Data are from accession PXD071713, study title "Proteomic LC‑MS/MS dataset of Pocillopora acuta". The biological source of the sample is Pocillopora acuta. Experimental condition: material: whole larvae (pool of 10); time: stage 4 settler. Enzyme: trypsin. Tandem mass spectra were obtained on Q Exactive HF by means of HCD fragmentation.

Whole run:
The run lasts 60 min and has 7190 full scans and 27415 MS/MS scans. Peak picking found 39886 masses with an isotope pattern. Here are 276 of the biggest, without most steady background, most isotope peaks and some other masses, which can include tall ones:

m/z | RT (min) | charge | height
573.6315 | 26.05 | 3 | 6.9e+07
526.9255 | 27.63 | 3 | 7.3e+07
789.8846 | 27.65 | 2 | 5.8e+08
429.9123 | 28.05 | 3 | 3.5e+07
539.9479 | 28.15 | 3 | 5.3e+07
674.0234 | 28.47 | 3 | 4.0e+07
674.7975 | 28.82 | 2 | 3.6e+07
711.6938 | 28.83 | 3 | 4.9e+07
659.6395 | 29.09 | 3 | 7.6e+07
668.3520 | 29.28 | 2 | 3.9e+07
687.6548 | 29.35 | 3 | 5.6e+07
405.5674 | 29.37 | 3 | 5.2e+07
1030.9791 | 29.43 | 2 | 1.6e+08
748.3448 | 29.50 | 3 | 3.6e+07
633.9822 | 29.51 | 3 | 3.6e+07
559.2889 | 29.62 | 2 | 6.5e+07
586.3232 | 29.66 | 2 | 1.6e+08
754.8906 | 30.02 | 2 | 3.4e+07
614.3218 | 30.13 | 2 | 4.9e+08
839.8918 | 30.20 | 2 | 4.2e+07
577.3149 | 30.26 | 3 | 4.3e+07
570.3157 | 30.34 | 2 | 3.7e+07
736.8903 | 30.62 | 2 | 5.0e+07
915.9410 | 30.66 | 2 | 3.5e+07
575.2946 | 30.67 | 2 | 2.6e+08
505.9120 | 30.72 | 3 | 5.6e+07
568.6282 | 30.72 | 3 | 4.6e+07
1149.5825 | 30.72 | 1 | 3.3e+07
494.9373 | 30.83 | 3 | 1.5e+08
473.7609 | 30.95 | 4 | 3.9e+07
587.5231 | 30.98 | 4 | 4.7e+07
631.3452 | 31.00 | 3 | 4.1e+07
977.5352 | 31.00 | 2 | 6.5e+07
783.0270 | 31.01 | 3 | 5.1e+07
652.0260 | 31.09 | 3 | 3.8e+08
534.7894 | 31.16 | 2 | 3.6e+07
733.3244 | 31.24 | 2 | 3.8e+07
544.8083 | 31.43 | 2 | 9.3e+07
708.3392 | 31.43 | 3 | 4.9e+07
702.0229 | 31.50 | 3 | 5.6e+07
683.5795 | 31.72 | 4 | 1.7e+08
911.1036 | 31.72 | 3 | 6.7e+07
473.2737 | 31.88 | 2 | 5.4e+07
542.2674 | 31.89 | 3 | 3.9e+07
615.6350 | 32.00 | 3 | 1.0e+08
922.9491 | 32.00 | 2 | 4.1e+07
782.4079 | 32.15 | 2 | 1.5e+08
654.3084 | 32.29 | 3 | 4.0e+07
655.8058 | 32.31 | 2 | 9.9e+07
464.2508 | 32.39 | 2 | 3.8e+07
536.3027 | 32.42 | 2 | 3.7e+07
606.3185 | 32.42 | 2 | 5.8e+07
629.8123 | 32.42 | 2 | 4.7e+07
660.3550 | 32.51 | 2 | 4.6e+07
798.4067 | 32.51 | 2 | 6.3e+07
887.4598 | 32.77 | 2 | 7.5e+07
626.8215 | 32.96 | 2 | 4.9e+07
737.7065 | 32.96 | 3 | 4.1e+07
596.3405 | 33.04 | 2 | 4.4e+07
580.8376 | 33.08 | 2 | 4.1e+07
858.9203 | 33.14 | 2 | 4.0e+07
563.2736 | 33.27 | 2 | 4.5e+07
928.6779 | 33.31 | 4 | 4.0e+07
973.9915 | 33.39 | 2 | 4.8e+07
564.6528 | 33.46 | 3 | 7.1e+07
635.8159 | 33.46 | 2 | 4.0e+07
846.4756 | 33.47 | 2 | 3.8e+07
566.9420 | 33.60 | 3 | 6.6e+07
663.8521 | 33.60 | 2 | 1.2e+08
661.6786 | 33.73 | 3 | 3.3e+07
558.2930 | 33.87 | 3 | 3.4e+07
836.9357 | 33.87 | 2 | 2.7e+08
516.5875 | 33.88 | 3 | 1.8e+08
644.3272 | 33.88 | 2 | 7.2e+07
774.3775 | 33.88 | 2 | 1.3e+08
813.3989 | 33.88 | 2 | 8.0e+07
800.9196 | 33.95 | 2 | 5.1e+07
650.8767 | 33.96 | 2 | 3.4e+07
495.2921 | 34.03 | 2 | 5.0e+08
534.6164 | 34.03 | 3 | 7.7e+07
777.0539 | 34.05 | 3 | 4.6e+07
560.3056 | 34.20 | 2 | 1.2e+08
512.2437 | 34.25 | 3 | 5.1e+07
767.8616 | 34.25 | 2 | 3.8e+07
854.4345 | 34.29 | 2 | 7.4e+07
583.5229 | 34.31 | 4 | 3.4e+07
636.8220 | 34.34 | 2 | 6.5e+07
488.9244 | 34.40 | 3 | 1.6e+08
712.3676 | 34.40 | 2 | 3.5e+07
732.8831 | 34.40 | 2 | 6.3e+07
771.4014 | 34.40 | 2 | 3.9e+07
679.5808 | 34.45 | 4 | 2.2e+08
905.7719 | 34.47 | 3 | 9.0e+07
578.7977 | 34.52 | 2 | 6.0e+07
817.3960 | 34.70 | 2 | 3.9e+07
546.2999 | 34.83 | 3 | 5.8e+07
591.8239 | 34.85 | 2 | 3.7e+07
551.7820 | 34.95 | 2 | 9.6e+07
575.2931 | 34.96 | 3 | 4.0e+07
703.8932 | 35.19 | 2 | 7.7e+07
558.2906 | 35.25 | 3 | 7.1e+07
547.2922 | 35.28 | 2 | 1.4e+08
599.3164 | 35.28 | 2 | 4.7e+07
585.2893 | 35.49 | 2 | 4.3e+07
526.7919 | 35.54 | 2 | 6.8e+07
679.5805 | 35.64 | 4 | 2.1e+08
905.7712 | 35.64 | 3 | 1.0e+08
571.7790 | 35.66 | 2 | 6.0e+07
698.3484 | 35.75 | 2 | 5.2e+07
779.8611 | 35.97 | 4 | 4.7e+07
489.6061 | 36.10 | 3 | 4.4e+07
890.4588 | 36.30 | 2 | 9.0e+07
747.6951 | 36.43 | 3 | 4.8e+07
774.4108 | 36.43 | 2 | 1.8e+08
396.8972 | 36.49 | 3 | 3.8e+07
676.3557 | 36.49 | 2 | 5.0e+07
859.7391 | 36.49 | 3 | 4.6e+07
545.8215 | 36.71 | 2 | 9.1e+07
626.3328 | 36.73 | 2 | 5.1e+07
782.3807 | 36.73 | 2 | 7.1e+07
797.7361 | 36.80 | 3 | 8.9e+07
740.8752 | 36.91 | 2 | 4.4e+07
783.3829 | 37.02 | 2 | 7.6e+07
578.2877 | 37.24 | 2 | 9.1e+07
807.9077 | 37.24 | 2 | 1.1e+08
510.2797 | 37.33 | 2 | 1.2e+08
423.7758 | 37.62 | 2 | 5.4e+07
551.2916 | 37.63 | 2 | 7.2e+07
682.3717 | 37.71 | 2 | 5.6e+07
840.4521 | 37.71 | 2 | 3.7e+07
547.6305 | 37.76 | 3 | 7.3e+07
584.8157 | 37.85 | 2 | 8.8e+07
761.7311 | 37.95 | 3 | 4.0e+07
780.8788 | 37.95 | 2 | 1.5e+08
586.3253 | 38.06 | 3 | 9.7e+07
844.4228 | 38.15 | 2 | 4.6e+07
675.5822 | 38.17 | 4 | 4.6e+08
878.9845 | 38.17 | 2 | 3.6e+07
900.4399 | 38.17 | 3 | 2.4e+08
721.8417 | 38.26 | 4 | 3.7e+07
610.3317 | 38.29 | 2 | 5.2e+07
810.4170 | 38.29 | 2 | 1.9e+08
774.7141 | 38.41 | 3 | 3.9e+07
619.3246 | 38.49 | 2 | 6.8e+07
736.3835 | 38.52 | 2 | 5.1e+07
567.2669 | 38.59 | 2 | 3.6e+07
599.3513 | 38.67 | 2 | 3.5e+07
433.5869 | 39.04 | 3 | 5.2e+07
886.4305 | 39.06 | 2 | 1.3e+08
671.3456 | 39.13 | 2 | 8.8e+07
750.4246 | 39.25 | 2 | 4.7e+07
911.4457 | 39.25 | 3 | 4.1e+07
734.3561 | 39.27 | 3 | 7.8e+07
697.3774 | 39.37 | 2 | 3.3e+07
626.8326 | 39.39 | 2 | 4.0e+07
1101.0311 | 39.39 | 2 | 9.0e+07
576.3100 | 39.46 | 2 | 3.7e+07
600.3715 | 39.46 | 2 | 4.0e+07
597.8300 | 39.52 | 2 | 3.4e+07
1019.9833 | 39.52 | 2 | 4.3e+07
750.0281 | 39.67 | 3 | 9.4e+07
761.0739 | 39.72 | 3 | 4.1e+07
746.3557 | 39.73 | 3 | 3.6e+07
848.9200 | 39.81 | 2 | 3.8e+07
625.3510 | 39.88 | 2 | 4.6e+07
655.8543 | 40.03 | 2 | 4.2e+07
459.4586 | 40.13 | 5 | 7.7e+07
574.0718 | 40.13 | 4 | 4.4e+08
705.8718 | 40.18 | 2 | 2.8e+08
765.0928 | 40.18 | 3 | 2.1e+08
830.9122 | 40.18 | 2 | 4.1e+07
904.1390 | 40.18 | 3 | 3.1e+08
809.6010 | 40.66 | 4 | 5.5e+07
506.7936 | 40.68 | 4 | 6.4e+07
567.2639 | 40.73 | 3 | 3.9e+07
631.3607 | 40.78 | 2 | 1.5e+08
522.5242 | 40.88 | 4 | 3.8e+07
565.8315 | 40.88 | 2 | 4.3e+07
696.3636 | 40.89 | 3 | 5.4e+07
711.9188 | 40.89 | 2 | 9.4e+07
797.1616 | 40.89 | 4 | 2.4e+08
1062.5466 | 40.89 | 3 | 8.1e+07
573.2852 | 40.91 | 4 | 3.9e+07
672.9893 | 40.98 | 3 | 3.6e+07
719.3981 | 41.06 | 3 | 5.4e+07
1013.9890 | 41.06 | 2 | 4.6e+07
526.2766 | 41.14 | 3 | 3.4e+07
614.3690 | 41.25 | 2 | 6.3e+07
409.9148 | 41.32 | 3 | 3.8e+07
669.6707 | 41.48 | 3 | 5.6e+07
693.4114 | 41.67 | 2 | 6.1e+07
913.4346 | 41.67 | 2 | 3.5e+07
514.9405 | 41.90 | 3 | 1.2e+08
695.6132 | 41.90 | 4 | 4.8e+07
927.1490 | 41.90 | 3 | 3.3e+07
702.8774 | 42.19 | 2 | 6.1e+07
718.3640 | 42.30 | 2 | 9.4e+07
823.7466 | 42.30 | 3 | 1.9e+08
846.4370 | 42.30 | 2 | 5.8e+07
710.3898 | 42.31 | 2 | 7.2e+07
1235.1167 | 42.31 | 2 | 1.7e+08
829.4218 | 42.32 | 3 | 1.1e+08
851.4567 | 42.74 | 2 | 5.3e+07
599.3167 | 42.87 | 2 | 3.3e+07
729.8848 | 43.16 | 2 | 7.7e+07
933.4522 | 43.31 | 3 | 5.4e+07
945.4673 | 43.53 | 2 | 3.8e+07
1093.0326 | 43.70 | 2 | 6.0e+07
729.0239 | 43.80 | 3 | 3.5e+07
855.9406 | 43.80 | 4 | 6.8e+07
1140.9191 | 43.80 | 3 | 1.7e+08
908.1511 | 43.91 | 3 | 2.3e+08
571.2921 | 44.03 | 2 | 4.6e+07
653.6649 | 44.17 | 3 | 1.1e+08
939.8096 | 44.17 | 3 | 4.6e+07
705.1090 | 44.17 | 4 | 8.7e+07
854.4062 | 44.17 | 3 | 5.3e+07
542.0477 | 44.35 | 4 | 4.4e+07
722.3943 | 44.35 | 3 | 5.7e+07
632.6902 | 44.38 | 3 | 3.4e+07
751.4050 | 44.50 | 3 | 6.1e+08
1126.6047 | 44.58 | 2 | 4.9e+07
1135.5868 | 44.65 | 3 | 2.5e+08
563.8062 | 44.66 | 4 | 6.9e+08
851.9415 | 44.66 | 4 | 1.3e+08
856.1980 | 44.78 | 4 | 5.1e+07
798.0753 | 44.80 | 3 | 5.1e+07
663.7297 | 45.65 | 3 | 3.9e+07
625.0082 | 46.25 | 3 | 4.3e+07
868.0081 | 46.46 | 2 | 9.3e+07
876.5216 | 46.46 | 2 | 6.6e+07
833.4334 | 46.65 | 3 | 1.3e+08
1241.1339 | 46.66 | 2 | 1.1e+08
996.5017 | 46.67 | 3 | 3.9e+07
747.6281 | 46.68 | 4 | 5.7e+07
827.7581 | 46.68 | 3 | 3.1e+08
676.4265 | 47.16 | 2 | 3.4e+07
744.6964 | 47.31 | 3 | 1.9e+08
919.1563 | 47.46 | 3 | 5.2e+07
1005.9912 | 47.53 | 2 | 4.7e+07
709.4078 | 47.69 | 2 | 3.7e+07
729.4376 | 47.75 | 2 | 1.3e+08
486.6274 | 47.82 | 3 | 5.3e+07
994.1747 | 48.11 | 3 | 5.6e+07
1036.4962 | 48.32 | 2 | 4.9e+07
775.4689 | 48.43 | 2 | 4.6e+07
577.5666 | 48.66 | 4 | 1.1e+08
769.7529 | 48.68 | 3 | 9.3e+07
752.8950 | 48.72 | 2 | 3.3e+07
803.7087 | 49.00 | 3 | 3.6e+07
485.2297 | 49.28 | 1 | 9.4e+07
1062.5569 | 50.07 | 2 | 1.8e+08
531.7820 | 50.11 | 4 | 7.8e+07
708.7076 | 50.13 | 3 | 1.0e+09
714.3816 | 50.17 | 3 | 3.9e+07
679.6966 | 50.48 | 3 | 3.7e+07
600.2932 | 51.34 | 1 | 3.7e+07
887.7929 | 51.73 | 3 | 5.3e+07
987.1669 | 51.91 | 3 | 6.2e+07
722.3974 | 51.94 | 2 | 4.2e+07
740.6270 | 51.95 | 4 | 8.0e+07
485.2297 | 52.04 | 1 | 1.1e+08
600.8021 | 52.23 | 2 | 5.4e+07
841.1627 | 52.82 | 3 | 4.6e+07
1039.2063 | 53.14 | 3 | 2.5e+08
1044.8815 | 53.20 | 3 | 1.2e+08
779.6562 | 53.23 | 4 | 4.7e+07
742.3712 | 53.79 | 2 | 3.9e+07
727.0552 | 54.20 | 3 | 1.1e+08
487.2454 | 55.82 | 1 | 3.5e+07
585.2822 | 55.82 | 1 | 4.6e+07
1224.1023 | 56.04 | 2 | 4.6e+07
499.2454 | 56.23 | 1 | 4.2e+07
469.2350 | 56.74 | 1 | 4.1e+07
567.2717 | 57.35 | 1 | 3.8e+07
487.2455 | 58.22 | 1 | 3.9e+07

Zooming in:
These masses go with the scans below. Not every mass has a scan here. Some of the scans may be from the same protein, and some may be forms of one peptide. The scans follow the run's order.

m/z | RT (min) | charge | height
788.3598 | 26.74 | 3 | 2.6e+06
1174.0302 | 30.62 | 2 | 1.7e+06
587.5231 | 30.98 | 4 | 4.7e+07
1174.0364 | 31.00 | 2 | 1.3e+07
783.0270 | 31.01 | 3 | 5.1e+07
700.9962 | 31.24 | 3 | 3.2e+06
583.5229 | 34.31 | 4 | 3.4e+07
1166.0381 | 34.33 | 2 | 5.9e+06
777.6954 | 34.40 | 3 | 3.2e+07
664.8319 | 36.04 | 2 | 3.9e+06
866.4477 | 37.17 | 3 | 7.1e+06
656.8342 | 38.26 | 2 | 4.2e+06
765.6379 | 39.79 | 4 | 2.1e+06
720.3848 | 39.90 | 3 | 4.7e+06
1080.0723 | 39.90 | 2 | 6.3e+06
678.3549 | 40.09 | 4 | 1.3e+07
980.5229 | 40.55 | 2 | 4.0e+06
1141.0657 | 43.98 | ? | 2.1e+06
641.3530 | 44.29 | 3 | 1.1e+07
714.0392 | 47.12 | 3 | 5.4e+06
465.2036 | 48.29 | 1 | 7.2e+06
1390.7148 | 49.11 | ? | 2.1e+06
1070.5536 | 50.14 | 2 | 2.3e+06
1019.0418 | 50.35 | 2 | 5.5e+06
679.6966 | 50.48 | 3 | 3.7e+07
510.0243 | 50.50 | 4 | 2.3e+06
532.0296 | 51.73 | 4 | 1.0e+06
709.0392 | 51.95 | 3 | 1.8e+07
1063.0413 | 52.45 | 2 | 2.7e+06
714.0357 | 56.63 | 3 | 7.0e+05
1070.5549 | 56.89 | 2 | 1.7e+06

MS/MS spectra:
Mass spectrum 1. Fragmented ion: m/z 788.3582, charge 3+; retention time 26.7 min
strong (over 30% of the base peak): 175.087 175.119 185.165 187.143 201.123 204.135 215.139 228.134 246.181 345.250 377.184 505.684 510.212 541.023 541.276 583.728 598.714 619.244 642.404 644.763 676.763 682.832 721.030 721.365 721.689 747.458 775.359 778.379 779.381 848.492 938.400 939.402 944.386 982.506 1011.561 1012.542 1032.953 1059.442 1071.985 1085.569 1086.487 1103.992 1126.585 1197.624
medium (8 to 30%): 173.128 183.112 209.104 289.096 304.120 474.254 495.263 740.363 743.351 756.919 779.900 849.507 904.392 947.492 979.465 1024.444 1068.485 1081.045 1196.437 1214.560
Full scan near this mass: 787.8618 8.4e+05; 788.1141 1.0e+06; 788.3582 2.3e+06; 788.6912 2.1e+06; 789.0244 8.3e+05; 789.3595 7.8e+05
Ion assignments:
246.18 → y2
345.25 → y3
173.13 → y3++
848.49 → y7
1011.56 → y8
1126.59 → y9
1197.62 → y10
1032.95 → y17++
1068.49 → y18++
1103.99 → y19++
228.13 → b3
775.36 → b8
904.39 → b9
510.21 → b10++
583.73 → b11++
619.24 → b12++
676.76 → b13++
1059.44 → b19++
1024.44 → y17-NH3++
1071.99 → y19-CH4SO++
Sequence: GVAASHDHEDM[Oxidation]ADYTSW[Oxidation]IVVK [70%]

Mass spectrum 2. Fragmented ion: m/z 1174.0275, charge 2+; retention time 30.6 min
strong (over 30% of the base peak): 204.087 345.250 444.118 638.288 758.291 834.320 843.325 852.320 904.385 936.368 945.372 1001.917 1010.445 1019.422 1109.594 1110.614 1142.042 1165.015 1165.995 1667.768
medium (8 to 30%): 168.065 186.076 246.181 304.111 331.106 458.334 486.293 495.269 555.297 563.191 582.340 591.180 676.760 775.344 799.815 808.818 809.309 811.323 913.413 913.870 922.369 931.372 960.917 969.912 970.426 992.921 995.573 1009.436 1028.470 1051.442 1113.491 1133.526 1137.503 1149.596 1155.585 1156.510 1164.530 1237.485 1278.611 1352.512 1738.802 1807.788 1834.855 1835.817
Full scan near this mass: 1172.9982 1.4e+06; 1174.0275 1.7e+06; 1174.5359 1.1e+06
Ion assignments:
246.18 → y2
345.25 → y3
458.33 → y4
638.29 → b7
775.34 → b8
904.39 → b9
1019.42 → b10
1237.49 → b12
1352.51 → b13
676.76 → b13++
758.29 → b14++
808.82 → b15++
852.32 → b16++
945.37 → b17++
1001.92 → b18++
1051.44 → b19++
1807.79 → y15-NH3
799.82 → b15-H2O++
843.33 → b16-H2O++
936.37 → b17-H2O++
992.92 → b18-H2O++
1142.04 → precursor-CH4SO++
1165.02 → precursor-H2O++
Sequence: GVAASHDHEDM[Oxidation]ADYTSWIVVK [90%]

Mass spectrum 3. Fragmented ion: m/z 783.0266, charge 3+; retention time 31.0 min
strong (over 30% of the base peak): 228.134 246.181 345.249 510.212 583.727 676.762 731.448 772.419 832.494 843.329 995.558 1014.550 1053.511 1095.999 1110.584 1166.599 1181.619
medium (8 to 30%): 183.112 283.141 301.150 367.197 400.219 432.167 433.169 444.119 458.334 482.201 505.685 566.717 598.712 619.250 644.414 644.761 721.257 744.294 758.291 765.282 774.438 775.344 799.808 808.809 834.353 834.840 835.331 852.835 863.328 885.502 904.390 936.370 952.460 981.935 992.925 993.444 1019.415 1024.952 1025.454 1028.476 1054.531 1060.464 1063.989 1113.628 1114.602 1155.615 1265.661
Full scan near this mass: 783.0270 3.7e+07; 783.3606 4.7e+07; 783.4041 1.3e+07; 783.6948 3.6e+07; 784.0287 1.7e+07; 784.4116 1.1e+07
The same neutral mass as scan 2, at another charge and at about the same time. Recurring here: that scan's b9, b10, b13++, b14++, b15++, y2, y3 and y4.
Ion assignments:
246.18 → y2
345.25 → y3
458.33 → y4
644.41 → y5
731.45 → y6
832.49 → y7
995.56 → y8
1110.58 → y9
1181.62 → y10
1024.95 → y17++
1060.46 → y18++
1096.00 → y19++
228.13 → b3
775.34 → b8
904.39 → b9
1019.42 → b10
510.21 → b10++
583.73 → b11++
619.25 → b12++
676.76 → b13++
758.29 → b14++
808.81 → b15++
1028.48 → y18-CH4SO++
1063.99 → y19-CH4SO++
799.81 → b15-H2O++
843.33 → b16-H2O++
936.37 → b17-H2O++
1025.45 → y17++ M+1
Sequence: GVAASHDHEDM[Oxidation]ADYTSWIVVK [99%]

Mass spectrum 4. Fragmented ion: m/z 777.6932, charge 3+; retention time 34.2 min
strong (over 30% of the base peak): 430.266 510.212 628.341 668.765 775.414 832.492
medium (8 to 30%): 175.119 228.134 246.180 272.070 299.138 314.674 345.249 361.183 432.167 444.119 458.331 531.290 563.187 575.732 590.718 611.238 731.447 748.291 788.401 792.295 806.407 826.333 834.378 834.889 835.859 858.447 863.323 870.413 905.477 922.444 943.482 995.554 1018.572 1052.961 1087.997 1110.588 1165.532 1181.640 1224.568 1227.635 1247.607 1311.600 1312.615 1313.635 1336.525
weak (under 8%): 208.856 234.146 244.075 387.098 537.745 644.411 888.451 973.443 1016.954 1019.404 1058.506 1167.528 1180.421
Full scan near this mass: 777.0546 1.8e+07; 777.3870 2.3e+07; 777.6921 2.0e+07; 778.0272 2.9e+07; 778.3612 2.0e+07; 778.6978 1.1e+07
Relative to scan 2, the neutral mass is about 15.98 Da lighter. Recurring here: that scan's y2, y3 and y4. Shifted by that mass, divided by the ion's charge: that scan's b13 to 1336.53, b13++ to 668.77.
Ion assignments:
246.18 → y2
345.25 → y3
458.33 → y4
644.41 → y5
731.45 → y6
832.49 → y7
995.55 → y8
1110.59 → y9
973.44 → y16++
1016.95 → y17++
1088.00 → y19++
228.13 → b3
510.21 → b10++
575.73 → b11++
1336.53 → b13
668.77 → b13++
Sequence: GVAASHDHEDMADYTSWIVVK [99%]
Further peaks fit a co-eluting peptide: KDLYANTVLSGGSTM[Oxidation]FPGIADR (3+), giving y1 175.12, y3 361.18, y5 531.29, y6 628.34, y7 775.41, b7 806.41, b8 905.48, y8 922.44, y12 1224.57, y13 1311.60

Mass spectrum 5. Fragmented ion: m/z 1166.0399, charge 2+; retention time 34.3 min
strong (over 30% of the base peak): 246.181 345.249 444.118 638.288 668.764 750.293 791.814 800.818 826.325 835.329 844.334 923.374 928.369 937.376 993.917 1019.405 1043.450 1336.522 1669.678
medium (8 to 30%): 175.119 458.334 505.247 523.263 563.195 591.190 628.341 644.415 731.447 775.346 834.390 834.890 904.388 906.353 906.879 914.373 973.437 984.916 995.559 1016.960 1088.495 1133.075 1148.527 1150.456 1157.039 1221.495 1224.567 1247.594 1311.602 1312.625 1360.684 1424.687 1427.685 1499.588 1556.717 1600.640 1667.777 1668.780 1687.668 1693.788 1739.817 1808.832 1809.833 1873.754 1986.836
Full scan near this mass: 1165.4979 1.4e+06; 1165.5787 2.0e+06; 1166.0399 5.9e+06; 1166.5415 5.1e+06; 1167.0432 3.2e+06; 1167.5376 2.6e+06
Same neutral mass as scan 4, at another charge and at about the same time. Shared peaks include that scan's y2, y3, y4, y5, y6, y8, y16++ and y17++.
Ion assignments:
246.18 → y2
345.25 → y3
458.33 → y4
644.42 → y5
731.45 → y6
995.56 → y8
1427.69 → y12
1556.72 → y13
1693.79 → y14
1808.83 → y15
973.44 → y16++
1016.96 → y17++
523.26 → b6
638.29 → b7
775.35 → b8
904.39 → b9
1019.41 → b10
1150.46 → b11
1221.50 → b12
1336.52 → b13
668.76 → b13++
1499.59 → b14
750.29 → b14++
1600.64 → b15
800.82 → b15++
1687.67 → b16
844.33 → b16++
1873.75 → b17
937.38 → b17++
1986.84 → b18
993.92 → b18++
1043.45 → b19++
505.25 → b6-H2O
791.81 → b15-H2O++
835.33 → b16-H2O++
928.37 → b17-H2O++
984.92 → b18-H2O++
1157.04 → precursor-H2O++
1809.83 → y15 M+1
Sequence: GVAASHDHEDMADYTSWIVVK [99%]
Further peaks fit a co-eluting peptide: KDLYANTVLSGGSTM[Oxidation]FPGIADR (2+), giving y1 175.12, y6 628.34, y12 1224.57, y13 1311.60, y14 1424.69

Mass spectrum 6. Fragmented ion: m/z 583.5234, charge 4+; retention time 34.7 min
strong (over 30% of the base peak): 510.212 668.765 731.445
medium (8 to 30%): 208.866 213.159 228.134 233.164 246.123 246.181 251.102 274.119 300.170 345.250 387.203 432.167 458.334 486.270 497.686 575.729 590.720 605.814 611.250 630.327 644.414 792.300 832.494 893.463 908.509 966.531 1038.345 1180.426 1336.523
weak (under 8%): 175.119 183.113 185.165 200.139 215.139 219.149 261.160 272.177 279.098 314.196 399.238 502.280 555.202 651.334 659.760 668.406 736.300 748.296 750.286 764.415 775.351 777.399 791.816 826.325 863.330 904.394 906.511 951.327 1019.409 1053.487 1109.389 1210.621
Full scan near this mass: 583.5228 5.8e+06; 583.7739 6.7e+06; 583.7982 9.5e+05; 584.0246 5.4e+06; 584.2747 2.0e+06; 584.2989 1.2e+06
The same neutral mass as scan 5, at another charge and at about the same time. Shared peaks include scan 5's b10, b13, b13++, y2, y3, y4, y5 and y6.
Ion assignments:
246.18 → y2
345.25 → y3
458.33 → y4
644.41 → y5
731.45 → y6
832.49 → y7
228.13 → b3
775.35 → b8
904.39 → b9
1019.41 → b10
510.21 → b10++
575.73 → b11++
611.25 → b12++
1336.52 → b13
668.77 → b13++
314.20 → y5-NH3++
659.76 → b13-H2O++
791.82 → b15-H2O++
200.14 → a3
185.17 → internal IV-CO
213.16 → internal IV
246.12 → internal SW-CO
251.10 → internal DY-CO
272.18 → internal WI-CO
274.12 → internal SW
279.10 → internal DY
300.17 → internal WI
387.20 → internal SWI
399.24 → internal WIV
486.27 → internal SWIV
Sequence: GVAASHDHEDMADYTSWIVVK [99%]

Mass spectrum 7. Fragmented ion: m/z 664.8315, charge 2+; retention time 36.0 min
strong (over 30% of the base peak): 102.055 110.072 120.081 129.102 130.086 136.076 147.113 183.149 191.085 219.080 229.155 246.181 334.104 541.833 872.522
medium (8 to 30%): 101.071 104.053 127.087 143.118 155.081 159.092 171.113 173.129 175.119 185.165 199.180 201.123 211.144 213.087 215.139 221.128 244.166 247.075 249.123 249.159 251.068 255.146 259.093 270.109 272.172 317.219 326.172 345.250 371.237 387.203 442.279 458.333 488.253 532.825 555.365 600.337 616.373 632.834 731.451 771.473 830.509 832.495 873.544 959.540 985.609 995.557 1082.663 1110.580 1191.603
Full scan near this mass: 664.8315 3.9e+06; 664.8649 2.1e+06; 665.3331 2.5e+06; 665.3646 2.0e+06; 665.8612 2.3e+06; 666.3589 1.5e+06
Relative to scan 2, the neutral mass is about 1018.39 Da lighter. Shared peaks include that scan's y2, y3 and y4.
Ion assignments:
147.11 → y1
246.18 → y2
345.25 → y3
458.33 → y4
731.45 → y6
832.50 → y7
995.56 → y8
1110.58 → y9
219.08 → b2
334.10 → b3
129.10 → y1-H2O
130.09 → y1-NH3
229.16 → y2-NH3
155.08 → b2-CH4SO
270.11 → b3-CH4SO
191.09 → a2
632.83 → precursor-CH4SO++
387.20 → internal SWI
488.25 → internal TSWI
104.05 → M immonium
136.08 → Y immonium
159.09 → W immonium
Sequence: M[Oxidation]ADYTSWIVVK [99%]

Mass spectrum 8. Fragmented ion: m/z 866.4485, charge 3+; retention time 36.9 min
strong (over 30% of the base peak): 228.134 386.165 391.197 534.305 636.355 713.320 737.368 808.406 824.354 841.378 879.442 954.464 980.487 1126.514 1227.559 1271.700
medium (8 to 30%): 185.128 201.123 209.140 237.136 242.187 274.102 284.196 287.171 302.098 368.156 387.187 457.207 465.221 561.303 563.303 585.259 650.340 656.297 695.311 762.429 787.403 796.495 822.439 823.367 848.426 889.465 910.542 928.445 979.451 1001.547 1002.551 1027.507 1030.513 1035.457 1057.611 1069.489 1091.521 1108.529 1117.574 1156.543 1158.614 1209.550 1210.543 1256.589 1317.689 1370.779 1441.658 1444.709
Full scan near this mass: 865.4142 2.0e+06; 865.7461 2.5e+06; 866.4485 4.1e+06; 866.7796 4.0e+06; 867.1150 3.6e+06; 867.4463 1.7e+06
Ion assignments:
386.17 → y3
457.21 → y4
585.26 → y5
656.30 → y6
713.32 → y7
841.38 → y8
954.46 → y9
1069.49 → y10
1126.51 → y11
1227.56 → y12
1441.66 → y14
242.19 → b2
796.50 → b8
910.54 → b10
1057.61 → b11
1271.70 → b13
636.36 → b13++
1370.78 → b14
822.44 → b17++
368.16 → y3-H2O
695.31 → y7-H2O
823.37 → y8-H2O
824.35 → y8-NH3
1209.55 → y12-H2O
1210.54 → y12-NH3
1091.52 → y22-H2O++
201.12 → internal VT
228.13 → internal IGG
274.10 → internal TGD
387.19 → internal TGDL
Sequence: IKVGSPTIGGFVDVTGDLQGAQAHTE [99%]

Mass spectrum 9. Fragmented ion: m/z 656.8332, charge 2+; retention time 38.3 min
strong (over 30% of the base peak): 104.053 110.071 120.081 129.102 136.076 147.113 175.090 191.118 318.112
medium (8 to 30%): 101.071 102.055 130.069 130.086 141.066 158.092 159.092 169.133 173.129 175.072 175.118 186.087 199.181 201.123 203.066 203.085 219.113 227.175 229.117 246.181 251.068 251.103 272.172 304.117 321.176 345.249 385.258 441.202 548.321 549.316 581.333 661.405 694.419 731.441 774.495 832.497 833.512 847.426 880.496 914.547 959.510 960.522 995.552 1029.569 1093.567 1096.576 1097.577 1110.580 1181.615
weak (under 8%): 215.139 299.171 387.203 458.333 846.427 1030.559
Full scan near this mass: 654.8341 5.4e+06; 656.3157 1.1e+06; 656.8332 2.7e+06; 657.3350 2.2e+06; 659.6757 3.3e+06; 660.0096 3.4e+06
Relative to scan 7, the neutral mass is about 16.00 Da lighter. Recurring here: scan 7's y1, y2, y3, y4, y6, y7, y8 and y9. Shifted by that mass: that scan's b2 to 203.09, b3 to 318.11.
Ion assignments:
147.11 → y1
246.18 → y2
345.25 → y3
458.33 → y4
731.44 → y6
832.50 → y7
995.55 → y8
1110.58 → y9
1181.62 → y10
203.09 → b2
318.11 → b3
129.10 → y1-H2O
130.09 → y1-NH3
1093.57 → y9-NH3
175.09 → a2
387.20 → internal SWI
104.05 → M immonium
136.08 → Y immonium
159.09 → W immonium
Sequence: MADYTSWIVVK [99%]

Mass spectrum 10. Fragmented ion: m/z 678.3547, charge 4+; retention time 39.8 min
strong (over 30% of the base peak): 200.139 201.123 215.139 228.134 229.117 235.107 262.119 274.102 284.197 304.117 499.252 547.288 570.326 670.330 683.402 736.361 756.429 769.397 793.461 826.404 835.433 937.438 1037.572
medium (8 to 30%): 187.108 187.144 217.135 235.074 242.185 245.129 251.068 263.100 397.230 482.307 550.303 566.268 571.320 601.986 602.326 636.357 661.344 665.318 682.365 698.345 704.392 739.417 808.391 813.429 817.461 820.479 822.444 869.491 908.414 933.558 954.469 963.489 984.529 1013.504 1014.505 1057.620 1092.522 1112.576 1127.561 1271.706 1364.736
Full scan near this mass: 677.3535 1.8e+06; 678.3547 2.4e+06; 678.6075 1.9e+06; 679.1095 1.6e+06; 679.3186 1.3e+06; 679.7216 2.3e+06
Relative to scan 8, the neutral mass is about 113.07 Da heavier. The peaks in common include that scan's b2, b11, b13, b13++ and b17++. Shifted by that mass: scan 8's y7 to 826.40 (y8 here).
Ion assignments:
499.25 → y4
698.35 → y6
769.40 → y7
826.40 → y8
954.47 → y9
1014.51 → y20++
242.19 → b2
683.40 → b7
1057.62 → b11
1271.71 → b13
636.36 → b13++
822.44 → b17++
808.39 → y8-H2O
937.44 → y9-NH3
570.33 → b12-NH3++
813.43 → b17-H2O++
228.13 → internal IGG
262.12 → internal GGF
Sequence: IKVGSPTIGGFVDVTGDLQGAQAHTEL [90%]

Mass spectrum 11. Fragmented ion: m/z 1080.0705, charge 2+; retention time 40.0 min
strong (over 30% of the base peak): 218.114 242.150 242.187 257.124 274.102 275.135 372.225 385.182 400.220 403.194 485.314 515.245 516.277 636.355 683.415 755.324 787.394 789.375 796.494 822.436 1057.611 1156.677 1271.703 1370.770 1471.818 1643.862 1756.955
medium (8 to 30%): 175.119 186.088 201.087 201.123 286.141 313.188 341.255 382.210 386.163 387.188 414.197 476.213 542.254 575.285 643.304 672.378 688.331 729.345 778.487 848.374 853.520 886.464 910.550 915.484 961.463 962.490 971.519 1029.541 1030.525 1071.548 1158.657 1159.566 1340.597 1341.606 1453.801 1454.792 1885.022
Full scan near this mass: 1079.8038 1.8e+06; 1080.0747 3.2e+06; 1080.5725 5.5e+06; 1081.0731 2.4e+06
Compared with scan 8, the neutral mass is about 438.20 Da lighter. Shared peaks include scan 8's b2, b8, b10, b11, b13, b13++, b14 and b17++. Shifted by that mass: scan 8's y9 to 516.28 (y5 here), y11 to 688.33 (y7 here), y12 to 789.38 (y8 here).
Ion assignments:
218.11 → y2
275.14 → y3
403.19 → y4
516.28 → y5
688.33 → y7
789.38 → y8
242.19 → b2
341.26 → b3
485.31 → b5
683.42 → b7
796.49 → b8
853.52 → b9
910.55 → b10
1057.61 → b11
1156.68 → b12
1271.70 → b13
636.36 → b13++
1370.77 → b14
1471.82 → b15
1643.86 → b17
822.44 → b17++
1756.96 → b18
1885.02 → b19
971.52 → b20++
201.09 → y2-NH3
257.12 → y3-H2O
385.18 → y4-H2O
386.16 → y4-NH3
778.49 → b8-H2O
1453.80 → b15-H2O
1454.79 → b15-NH3
1071.55 → precursor-NH3++
186.09 → internal QG
201.12 → internal VT
242.15 → internal LQ
274.10 → internal TGD
286.14 → internal SPT
372.23 → internal KVGS
387.19 → internal TGDL
414.20 → internal GDLQ
Sequence: IKVGSPTIGGFVDVTGDLQGAQ [99%]

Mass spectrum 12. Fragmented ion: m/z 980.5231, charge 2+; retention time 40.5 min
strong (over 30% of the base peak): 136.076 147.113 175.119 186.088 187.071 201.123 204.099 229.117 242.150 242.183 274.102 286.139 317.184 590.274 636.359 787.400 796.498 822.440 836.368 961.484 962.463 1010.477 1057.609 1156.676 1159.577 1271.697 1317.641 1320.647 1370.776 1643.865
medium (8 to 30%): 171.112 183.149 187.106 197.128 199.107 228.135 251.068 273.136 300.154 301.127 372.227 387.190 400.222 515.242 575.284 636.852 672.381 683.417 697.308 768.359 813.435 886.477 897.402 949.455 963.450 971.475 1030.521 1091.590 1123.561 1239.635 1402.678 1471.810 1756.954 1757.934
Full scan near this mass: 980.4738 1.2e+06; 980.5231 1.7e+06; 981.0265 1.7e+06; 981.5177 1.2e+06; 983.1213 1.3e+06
Compared with scan 11, this peptide measures about 199.09 Da lighter. Shared peaks include scan 11's b12, b13, b13++, b14, b15, b17, b17++ and b18. Shifted by that mass: scan 11's y4 to 204.10 (y2 here), y5 to 317.18 (y3 here), y8 to 590.27 (y6 here).
Ion assignments:
204.10 → y2
317.18 → y3
590.27 → y6
242.18 → b2
683.42 → b7
796.50 → b8
1057.61 → b11
1156.68 → b12
1271.70 → b13
636.36 → b13++
1370.78 → b14
1471.81 → b15
1643.87 → b17
822.44 → b17++
1756.95 → b18
186.09 → y2-H2O
187.07 → y2-NH3
300.15 → y3-NH3
813.44 → b17-H2O++
228.14 → internal IGG
274.10 → internal TGD
286.14 → internal SPT
372.23 → internal KVGS
387.19 → internal TGDL
Sequence: IKVGSPTIGGFVDVTGDLQG [99%]

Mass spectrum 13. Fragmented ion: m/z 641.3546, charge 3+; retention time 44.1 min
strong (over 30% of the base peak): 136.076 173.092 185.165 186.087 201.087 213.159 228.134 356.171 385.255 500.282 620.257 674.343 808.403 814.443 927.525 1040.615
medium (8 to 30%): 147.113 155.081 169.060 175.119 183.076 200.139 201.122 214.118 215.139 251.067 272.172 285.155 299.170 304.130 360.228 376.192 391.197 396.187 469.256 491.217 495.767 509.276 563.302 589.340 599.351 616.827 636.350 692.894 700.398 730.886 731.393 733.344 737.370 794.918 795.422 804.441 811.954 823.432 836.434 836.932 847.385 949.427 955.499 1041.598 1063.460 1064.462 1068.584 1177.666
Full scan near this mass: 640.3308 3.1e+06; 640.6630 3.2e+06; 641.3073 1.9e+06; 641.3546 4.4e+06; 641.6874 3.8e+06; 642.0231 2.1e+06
Ion assignments:
175.12 → y1
272.17 → y2
385.26 → y3
500.28 → y4
599.35 → y5
700.40 → y6
814.44 → y7
927.53 → y8
1040.62 → y9
1177.67 → y10
589.34 → y10++
811.95 → y14++
201.09 → b2
183.08 → b2-H2O
396.19 → b4-H2O
509.28 → b5-H2O
173.09 → a2
285.16 → internal AVN
299.17 → internal NLA
356.17 → internal AFH
469.26 → internal LAFH
Sequence: EAVNLAFHILNTVDIPR [99%]

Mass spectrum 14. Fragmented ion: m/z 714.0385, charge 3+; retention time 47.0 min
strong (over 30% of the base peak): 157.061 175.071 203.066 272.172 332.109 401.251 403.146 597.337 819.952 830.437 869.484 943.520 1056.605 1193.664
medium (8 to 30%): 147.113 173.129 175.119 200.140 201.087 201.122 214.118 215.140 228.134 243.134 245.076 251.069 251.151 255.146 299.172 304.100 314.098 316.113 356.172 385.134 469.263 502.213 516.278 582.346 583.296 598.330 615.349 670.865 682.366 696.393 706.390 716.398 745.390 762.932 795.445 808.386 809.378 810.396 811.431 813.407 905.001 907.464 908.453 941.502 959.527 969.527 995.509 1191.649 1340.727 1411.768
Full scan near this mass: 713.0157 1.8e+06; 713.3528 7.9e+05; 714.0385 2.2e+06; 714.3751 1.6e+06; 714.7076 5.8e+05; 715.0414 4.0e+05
Ion assignments: nothing assigned
Sequence: not identified

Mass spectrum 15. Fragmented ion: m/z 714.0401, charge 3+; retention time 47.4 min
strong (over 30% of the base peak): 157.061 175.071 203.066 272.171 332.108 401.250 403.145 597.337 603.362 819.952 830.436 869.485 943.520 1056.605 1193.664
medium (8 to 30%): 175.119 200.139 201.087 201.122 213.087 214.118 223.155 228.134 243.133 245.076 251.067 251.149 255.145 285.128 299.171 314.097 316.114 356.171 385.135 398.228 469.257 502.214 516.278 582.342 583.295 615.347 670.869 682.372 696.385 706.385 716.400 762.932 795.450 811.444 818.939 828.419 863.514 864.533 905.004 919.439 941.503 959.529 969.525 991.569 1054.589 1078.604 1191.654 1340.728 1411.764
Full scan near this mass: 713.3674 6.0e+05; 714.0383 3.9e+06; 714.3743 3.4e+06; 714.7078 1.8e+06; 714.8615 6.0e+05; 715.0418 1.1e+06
Ion assignments: nothing assigned
Sequence: no confident match

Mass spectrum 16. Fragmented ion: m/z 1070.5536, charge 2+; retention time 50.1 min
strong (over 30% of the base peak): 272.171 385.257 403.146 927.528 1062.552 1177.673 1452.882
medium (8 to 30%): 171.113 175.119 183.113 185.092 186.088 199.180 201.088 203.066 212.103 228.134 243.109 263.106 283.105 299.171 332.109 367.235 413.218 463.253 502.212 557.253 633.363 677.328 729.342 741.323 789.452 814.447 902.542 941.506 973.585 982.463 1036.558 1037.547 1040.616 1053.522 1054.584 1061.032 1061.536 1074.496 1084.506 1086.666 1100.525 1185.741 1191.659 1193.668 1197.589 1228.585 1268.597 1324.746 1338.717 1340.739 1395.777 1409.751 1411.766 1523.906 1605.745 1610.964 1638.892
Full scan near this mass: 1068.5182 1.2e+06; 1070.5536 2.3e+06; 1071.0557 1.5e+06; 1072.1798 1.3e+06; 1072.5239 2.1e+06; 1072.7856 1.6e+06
Relative to scan 13, this peptide measures about 218.05 Da heavier. The peaks in common include that scan's y1, y2, y3, y7, y8 and y9.
Ion assignments:
175.12 → y1
272.17 → y2
385.26 → y3
814.45 → y7
927.53 → y8
1040.62 → y9
1193.67 → y10
1340.74 → y11
1411.77 → y12
1638.89 → y14
203.07 → b2
332.11 → b3
403.15 → b4
502.21 → b5
729.34 → b7
1061.54 → precursor-H2O++
299.17 → internal NLA
Sequence: SDEAVNLAFH[Oxidation]ILNTVDIPR [65%]

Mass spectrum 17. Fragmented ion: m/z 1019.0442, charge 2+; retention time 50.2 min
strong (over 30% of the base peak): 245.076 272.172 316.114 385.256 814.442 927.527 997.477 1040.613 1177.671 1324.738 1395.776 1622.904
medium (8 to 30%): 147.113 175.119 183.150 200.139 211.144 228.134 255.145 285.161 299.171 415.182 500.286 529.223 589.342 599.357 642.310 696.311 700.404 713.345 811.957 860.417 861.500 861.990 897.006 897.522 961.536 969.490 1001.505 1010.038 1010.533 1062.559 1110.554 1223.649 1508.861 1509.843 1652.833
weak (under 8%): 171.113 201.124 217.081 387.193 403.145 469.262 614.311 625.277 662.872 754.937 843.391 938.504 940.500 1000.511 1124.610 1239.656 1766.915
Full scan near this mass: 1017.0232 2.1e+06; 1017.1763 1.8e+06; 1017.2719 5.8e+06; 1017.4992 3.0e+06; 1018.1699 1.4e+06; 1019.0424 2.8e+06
Against scan 13, this peptide measures about 115.03 Da heavier. Shared peaks include scan 13's y5, y6, y7, y8, y9, y10, y10++ and y14++. Shifted by that mass: scan 13's b2 to 316.11 (b3 here).
Ion assignments:
175.12 → y1
272.17 → y2
385.26 → y3
500.29 → y4
599.36 → y5
700.40 → y6
814.44 → y7
927.53 → y8
1040.61 → y9
1177.67 → y10
589.34 → y10++
1324.74 → y11
662.87 → y11++
1395.78 → y12
1508.86 → y13
754.94 → y13++
1622.90 → y14
811.96 → y14++
861.50 → y15++
897.01 → y16++
961.54 → y17++
245.08 → b2
316.11 → b3
415.18 → b4
529.22 → b5
642.31 → b6
713.35 → b7
860.42 → b8
997.48 → b9
1110.55 → b10
1223.65 → b11
1652.83 → b15
255.15 → y2-NH3
625.28 → b6-NH3
843.39 → b8-NH3
217.08 → a2
614.31 → a6
1010.04 → precursor-H2O++
1010.53 → precursor-NH3++
171.11 → internal AV
183.15 → internal IP-CO
200.14 → internal NL-CO
201.12 → internal TV
211.14 → internal IP
228.13 → internal NL
299.17 → internal NLA
Sequence: DEAVNLAFHILNTVDIPR [99%]

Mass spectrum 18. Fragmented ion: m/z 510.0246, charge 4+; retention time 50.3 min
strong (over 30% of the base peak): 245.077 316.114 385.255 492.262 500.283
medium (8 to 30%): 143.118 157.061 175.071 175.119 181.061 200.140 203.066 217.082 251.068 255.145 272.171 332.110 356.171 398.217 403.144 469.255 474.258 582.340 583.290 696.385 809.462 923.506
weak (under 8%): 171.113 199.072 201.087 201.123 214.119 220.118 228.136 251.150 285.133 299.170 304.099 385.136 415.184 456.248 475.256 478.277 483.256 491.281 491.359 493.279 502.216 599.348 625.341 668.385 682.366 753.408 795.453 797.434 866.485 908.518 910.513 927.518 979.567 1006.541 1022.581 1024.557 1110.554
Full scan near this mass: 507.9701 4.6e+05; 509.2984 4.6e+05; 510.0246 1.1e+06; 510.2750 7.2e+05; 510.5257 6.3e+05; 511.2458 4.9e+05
Same neutral mass as scan 17, in a different charge state and at about the same time. Recurring here: scan 17's b4, b10, y1, y2, y3, y4, y5 and y8.
Ion assignments:
175.12 → y1
272.17 → y2
385.26 → y3
500.28 → y4
599.35 → y5
927.52 → y8
245.08 → b2
316.11 → b3
415.18 → b4
1110.55 → b10
255.15 → y2-NH3
483.26 → y4-NH3
217.08 → a2
143.12 → internal AV-CO
171.11 → internal AV
200.14 → internal NL-CO
201.09 → internal EA
201.12 → internal TV
214.12 → internal VN
228.14 → internal NL
251.15 → internal HI
285.13 → internal FH
299.17 → internal NLA
356.17 → internal AFH
398.22 → internal FHI
469.26 → internal LAFH
478.28 → internal HILN
Sequence: DEAVNLAFHILNTVDIPR [99%]

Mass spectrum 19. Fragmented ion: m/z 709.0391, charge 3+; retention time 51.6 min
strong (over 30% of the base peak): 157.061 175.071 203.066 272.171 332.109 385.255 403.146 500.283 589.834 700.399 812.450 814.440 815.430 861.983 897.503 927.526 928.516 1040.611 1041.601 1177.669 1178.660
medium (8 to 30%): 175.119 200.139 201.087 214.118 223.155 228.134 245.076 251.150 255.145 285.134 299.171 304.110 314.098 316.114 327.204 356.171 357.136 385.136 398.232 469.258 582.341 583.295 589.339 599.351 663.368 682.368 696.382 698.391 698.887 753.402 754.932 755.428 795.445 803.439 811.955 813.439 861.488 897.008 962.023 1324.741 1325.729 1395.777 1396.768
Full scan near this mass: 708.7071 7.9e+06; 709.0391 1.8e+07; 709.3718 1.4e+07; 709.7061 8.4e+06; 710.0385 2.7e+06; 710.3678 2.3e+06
Compared with scan 17, this peptide measures about 88.02 Da heavier. Recurring here: scan 17's y1, y2, y3, y4, y5 and y6.
Ion assignments:
175.12 → y1
272.17 → y2
385.26 → y3
500.28 → y4
599.35 → y5
700.40 → y6
815.43 → y7
928.52 → y8
1041.60 → y9
1178.66 → y10
589.83 → y10++
1325.73 → y11
663.37 → y11++
1396.77 → y12
698.89 → y12++
755.43 → y13++
812.45 → y14++
861.98 → y15++
897.50 → y16++
962.02 → y17++
203.07 → b2
332.11 → b3
403.15 → b4
255.15 → y2-NH3
803.44 → y14-H2O++
314.10 → b3-H2O
385.14 → b4-H2O
175.07 → a2
304.11 → a3
200.14 → internal NL-CO
201.09 → internal EA
214.12 → internal VN
223.16 → internal HI-CO
228.13 → internal NL
245.08 → internal DE
251.15 → internal HI
285.13 → internal FH
299.17 → internal NLA
316.11 → internal DEA
327.20 → internal VNL
356.17 → internal AFH
469.26 → internal LAFH
Sequence: SDEAVNLAFHILN[Deamidated]TVDIPR [99%]

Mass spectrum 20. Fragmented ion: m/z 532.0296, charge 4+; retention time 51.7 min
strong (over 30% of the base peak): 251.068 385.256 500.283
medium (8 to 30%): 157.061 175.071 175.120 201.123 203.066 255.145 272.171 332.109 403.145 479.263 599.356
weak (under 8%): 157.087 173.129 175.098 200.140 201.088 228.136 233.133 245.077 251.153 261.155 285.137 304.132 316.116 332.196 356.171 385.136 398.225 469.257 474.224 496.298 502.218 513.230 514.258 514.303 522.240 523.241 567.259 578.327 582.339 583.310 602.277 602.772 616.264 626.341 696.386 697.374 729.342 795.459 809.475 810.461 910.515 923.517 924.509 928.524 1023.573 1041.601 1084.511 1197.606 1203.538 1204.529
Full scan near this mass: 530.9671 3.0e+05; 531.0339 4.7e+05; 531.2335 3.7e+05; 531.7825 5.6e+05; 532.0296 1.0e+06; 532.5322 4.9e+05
The same neutral mass as scan 19, in a different charge state and at about the same time. Shared peaks include that scan's b4, y1, y2, y3, y4, y5, y8 and y9.
Ion assignments:
175.12 → y1
272.17 → y2
385.26 → y3
500.28 → y4
599.36 → y5
928.52 → y8
1041.60 → y9
203.07 → b2
332.11 → b3
403.15 → b4
502.22 → b5
616.26 → b6
729.34 → b7
1084.51 → b10
1197.61 → b11
255.15 → y2-NH3
910.52 → y8-H2O
1023.57 → y9-H2O
385.14 → b4-H2O
175.07 → a2
474.22 → a5
173.13 → internal TV-CO
200.14 → internal NL-CO
201.09 → internal EA
201.12 → internal TV
228.14 → internal NL
245.08 → internal DE
251.15 → internal HI
285.14 → internal FH
316.12 → internal DEA
332.20 → internal LAF
356.17 → internal AFH
469.26 → internal LAFH
479.26 → internal HILN[Deamidated]
Sequence: SDEAVNLAFHILN[Deamidated]TVDIPR [90%]

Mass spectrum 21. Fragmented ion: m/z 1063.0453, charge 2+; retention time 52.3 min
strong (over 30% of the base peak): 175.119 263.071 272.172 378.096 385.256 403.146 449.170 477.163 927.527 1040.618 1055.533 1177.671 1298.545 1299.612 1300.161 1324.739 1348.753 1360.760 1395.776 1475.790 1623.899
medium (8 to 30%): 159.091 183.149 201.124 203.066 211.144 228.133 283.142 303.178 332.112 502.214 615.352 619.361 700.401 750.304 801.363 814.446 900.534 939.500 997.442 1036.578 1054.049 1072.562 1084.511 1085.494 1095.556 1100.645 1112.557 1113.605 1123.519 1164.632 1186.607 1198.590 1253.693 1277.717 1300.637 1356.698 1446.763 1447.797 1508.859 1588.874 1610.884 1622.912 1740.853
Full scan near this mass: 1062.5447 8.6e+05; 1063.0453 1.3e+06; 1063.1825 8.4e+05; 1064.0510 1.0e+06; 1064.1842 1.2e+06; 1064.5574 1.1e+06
The same neutral mass as scan 20, in a different charge state. A modification may sit on another residue here, which would move the fragments between the two sites. Shared peaks include that scan's b2, b3, b4, b5, y1, y2 and y3.
Ion assignments:
175.12 → y1
272.17 → y2
385.26 → y3
700.40 → y6
814.45 → y7
927.53 → y8
1040.62 → y9
1177.67 → y10
1324.74 → y11
1395.78 → y12
1508.86 → y13
1623.90 → y14
203.07 → b2
332.11 → b3
403.15 → b4
502.21 → b5
801.36 → b8
1085.49 → b10
1198.59 → b11
1740.85 → b16
1054.05 → precursor-H2O++
183.15 → internal IP-CO
201.12 → internal TV
211.14 → internal IP
228.13 → internal LN
Sequence: SDEAVN[Deamidated]LAFHILNTVDIPR [98%]

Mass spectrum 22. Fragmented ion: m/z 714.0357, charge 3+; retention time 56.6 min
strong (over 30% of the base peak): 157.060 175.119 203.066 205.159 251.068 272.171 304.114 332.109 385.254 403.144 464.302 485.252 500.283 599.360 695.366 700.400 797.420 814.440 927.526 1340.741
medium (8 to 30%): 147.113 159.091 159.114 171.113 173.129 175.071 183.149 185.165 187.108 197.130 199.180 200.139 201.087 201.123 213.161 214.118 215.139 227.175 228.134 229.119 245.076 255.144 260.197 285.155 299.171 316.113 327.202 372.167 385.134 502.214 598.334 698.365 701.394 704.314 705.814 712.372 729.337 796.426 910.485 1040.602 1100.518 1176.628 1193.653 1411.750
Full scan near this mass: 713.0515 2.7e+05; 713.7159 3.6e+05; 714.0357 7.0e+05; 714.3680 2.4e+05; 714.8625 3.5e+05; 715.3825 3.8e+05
Relative to scan 19, this peptide measures about 14.99 Da heavier. The peaks in common include scan 19's b3, b4, y1, y2, y3, y4, y5 and y6. Moved by the same mass: scan 19's y10 to 1193.65, y11 to 1340.74, y12 to 1411.75.
Ion assignments:
175.12 → y1
272.17 → y2
385.25 → y3
500.28 → y4
599.36 → y5
700.40 → y6
814.44 → y7
927.53 → y8
1040.60 → y9
1193.65 → y10
1340.74 → y11
1411.75 → y12
203.07 → b2
332.11 → b3
403.14 → b4
502.21 → b5
729.34 → b7
1100.52 → b10
255.14 → y2-NH3
796.43 → y7-H2O
797.42 → y7-NH3
910.49 → y8-NH3
1176.63 → y10-NH3
385.13 → b4-H2O
175.07 → a2
304.11 → a3
171.11 → internal AV
173.13 → internal TV-CO
199.18 → internal IL-CO
200.14 → internal NL-CO
201.09 → internal EA
201.12 → internal TV
214.12 → internal VN
227.18 → internal IL
228.13 → internal NL
229.12 → internal DI
245.08 → internal DE
285.16 → internal AVN
299.17 → internal NLA
316.11 → internal DEA
327.20 → internal VNL
372.17 → internal AFH[Oxidation]
485.25 → internal LAFH[Oxidation]
Sequence: SDEAVNLAFH[Oxidation]ILNTVDIPR [90%]

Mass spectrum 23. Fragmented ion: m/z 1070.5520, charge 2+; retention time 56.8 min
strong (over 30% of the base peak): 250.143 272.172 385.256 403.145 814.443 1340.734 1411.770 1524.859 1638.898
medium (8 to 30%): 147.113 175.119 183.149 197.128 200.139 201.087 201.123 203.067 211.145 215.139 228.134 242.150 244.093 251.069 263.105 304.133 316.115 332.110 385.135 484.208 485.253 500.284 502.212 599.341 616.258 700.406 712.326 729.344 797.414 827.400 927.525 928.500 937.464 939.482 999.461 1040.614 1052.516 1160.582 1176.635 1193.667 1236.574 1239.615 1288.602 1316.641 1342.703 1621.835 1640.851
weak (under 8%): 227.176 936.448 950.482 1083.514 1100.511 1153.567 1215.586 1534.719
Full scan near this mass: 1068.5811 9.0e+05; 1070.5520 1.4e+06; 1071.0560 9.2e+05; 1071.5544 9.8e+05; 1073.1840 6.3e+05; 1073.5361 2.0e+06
The same neutral mass as scan 22, in a different charge state and at about the same time. Shared peaks include scan 22's y4, y6, y7, y8, y9, y10, y11 and y12.
Ion assignments:
175.12 → y1
272.17 → y2
385.26 → y3
500.28 → y4
700.41 → y6
814.44 → y7
927.53 → y8
1040.61 → y9
1193.67 → y10
1340.73 → y11
1411.77 → y12
1524.86 → y13
1638.90 → y14
203.07 → b2
332.11 → b3
403.15 → b4
502.21 → b5
616.26 → b6
729.34 → b7
1100.51 → b10
797.41 → y7-NH3
1176.64 → y10-NH3
385.14 → b4-H2O
484.21 → b5-H2O
183.15 → internal IP-CO
200.14 → internal NL-CO
201.09 → internal EA
201.12 → internal TV
211.15 → internal IP
227.18 → internal IL
228.13 → internal NL
316.12 → internal DEA
485.25 → internal LAFH[Oxidation]
Sequence: SDEAVNLAFH[Oxidation]ILNTVDIPR [90%]

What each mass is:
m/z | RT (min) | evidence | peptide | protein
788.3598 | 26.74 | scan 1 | GVAASHDHEDM[Oxidation]ADYTSW[Oxidation]IVVK (uncertain) | Choloylglycine hydrolase/NAAA C-terminal domain-containing protein (A0AAU9XLW7), if the peptide is right
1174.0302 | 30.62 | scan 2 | GVAASHDHEDM[Oxidation]ADYTSWIVVK | Choloylglycine hydrolase/NAAA C-terminal domain-containing protein (A0AAU9XLW7)
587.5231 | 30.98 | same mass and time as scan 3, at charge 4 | GVAASHDHEDM[Oxidation]ADYTSWIVVK | Choloylglycine hydrolase/NAAA C-terminal domain-containing protein (A0AAU9XLW7)
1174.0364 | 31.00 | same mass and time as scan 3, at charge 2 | GVAASHDHEDM[Oxidation]ADYTSWIVVK | Choloylglycine hydrolase/NAAA C-terminal domain-containing protein (A0AAU9XLW7)
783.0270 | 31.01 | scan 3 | GVAASHDHEDM[Oxidation]ADYTSWIVVK | Choloylglycine hydrolase/NAAA C-terminal domain-containing protein (A0AAU9XLW7)
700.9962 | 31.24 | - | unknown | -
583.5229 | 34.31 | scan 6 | GVAASHDHEDMADYTSWIVVK | Choloylglycine hydrolase/NAAA C-terminal domain-containing protein (A0AAU9XLW7)
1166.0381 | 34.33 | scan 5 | GVAASHDHEDMADYTSWIVVK | Choloylglycine hydrolase/NAAA C-terminal domain-containing protein (A0AAU9XLW7)
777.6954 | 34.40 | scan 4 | GVAASHDHEDMADYTSWIVVK | Choloylglycine hydrolase/NAAA C-terminal domain-containing protein (A0AAU9XLW7)
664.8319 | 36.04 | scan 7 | M[Oxidation]ADYTSWIVVK | Choloylglycine hydrolase/NAAA C-terminal domain-containing protein (A0AAU9XLW7)
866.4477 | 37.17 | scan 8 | IKVGSPTIGGFVDVTGDLQGAQAHTE | Choloylglycine hydrolase/NAAA C-terminal domain-containing protein (A0AAU9XLW7)
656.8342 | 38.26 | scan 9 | MADYTSWIVVK | Choloylglycine hydrolase/NAAA C-terminal domain-containing protein (A0AAU9XLW7)
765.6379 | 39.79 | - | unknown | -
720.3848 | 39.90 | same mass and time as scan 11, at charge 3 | IKVGSPTIGGFVDVTGDLQGAQ | Choloylglycine hydrolase/NAAA C-terminal domain-containing protein (A0AAU9XLW7)
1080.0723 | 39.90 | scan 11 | IKVGSPTIGGFVDVTGDLQGAQ | Choloylglycine hydrolase/NAAA C-terminal domain-containing protein (A0AAU9XLW7)
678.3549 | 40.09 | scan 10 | IKVGSPTIGGFVDVTGDLQGAQAHTEL | Choloylglycine hydrolase/NAAA C-terminal domain-containing protein (A0AAU9XLW7)
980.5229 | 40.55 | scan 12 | IKVGSPTIGGFVDVTGDLQG | Choloylglycine hydrolase/NAAA C-terminal domain-containing protein (A0AAU9XLW7)
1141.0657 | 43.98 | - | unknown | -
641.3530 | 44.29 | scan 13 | EAVNLAFHILNTVDIPR | Choloylglycine hydrolase/NAAA C-terminal domain-containing protein (A0AAU9XLW7)
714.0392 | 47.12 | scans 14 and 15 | unknown | -
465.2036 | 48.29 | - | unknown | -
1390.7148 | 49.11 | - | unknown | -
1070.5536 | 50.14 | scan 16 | SDEAVNLAFH[Oxidation]ILNTVDIPR (uncertain) | Choloylglycine hydrolase/NAAA C-terminal domain-containing protein (A0AAU9XLW7), if the peptide is right
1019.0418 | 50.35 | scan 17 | DEAVNLAFHILNTVDIPR | Choloylglycine hydrolase/NAAA C-terminal domain-containing protein (A0AAU9XLW7)
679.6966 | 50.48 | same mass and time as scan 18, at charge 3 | DEAVNLAFHILNTVDIPR | Choloylglycine hydrolase/NAAA C-terminal domain-containing protein (A0AAU9XLW7)
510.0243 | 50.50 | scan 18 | DEAVNLAFHILNTVDIPR | Choloylglycine hydrolase/NAAA C-terminal domain-containing protein (A0AAU9XLW7)
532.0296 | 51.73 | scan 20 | SDEAVNLAFHILN[Deamidated]TVDIPR | Choloylglycine hydrolase/NAAA C-terminal domain-containing protein (A0AAU9XLW7)
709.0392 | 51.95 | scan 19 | SDEAVNLAFHILN[Deamidated]TVDIPR | Choloylglycine hydrolase/NAAA C-terminal domain-containing protein (A0AAU9XLW7)
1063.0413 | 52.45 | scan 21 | SDEAVN[Deamidated]LAFHILNTVDIPR | Choloylglycine hydrolase/NAAA C-terminal domain-containing protein (A0AAU9XLW7)
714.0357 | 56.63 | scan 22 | SDEAVNLAFH[Oxidation]ILNTVDIPR | Choloylglycine hydrolase/NAAA C-terminal domain-containing protein (A0AAU9XLW7)
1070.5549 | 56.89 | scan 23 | SDEAVNLAFH[Oxidation]ILNTVDIPR | Choloylglycine hydrolase/NAAA C-terminal domain-containing protein (A0AAU9XLW7)

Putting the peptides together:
- Scans 2, 3, 4, 5, 6, 7, 8, 9, 10, 11, 12, 13, 17, 18, 19, 20, 21, 22 and 23: 9 peptides of Choloylglycine hydrolase/NAAA C-terminal domain-containing protein (PMEA_00025238, A0AAU9XLW7, Pocillopora meandrina). These scans cover residues 272-311 and 344-370 of its 370 residues. Scans 1 and 16 may belong here too.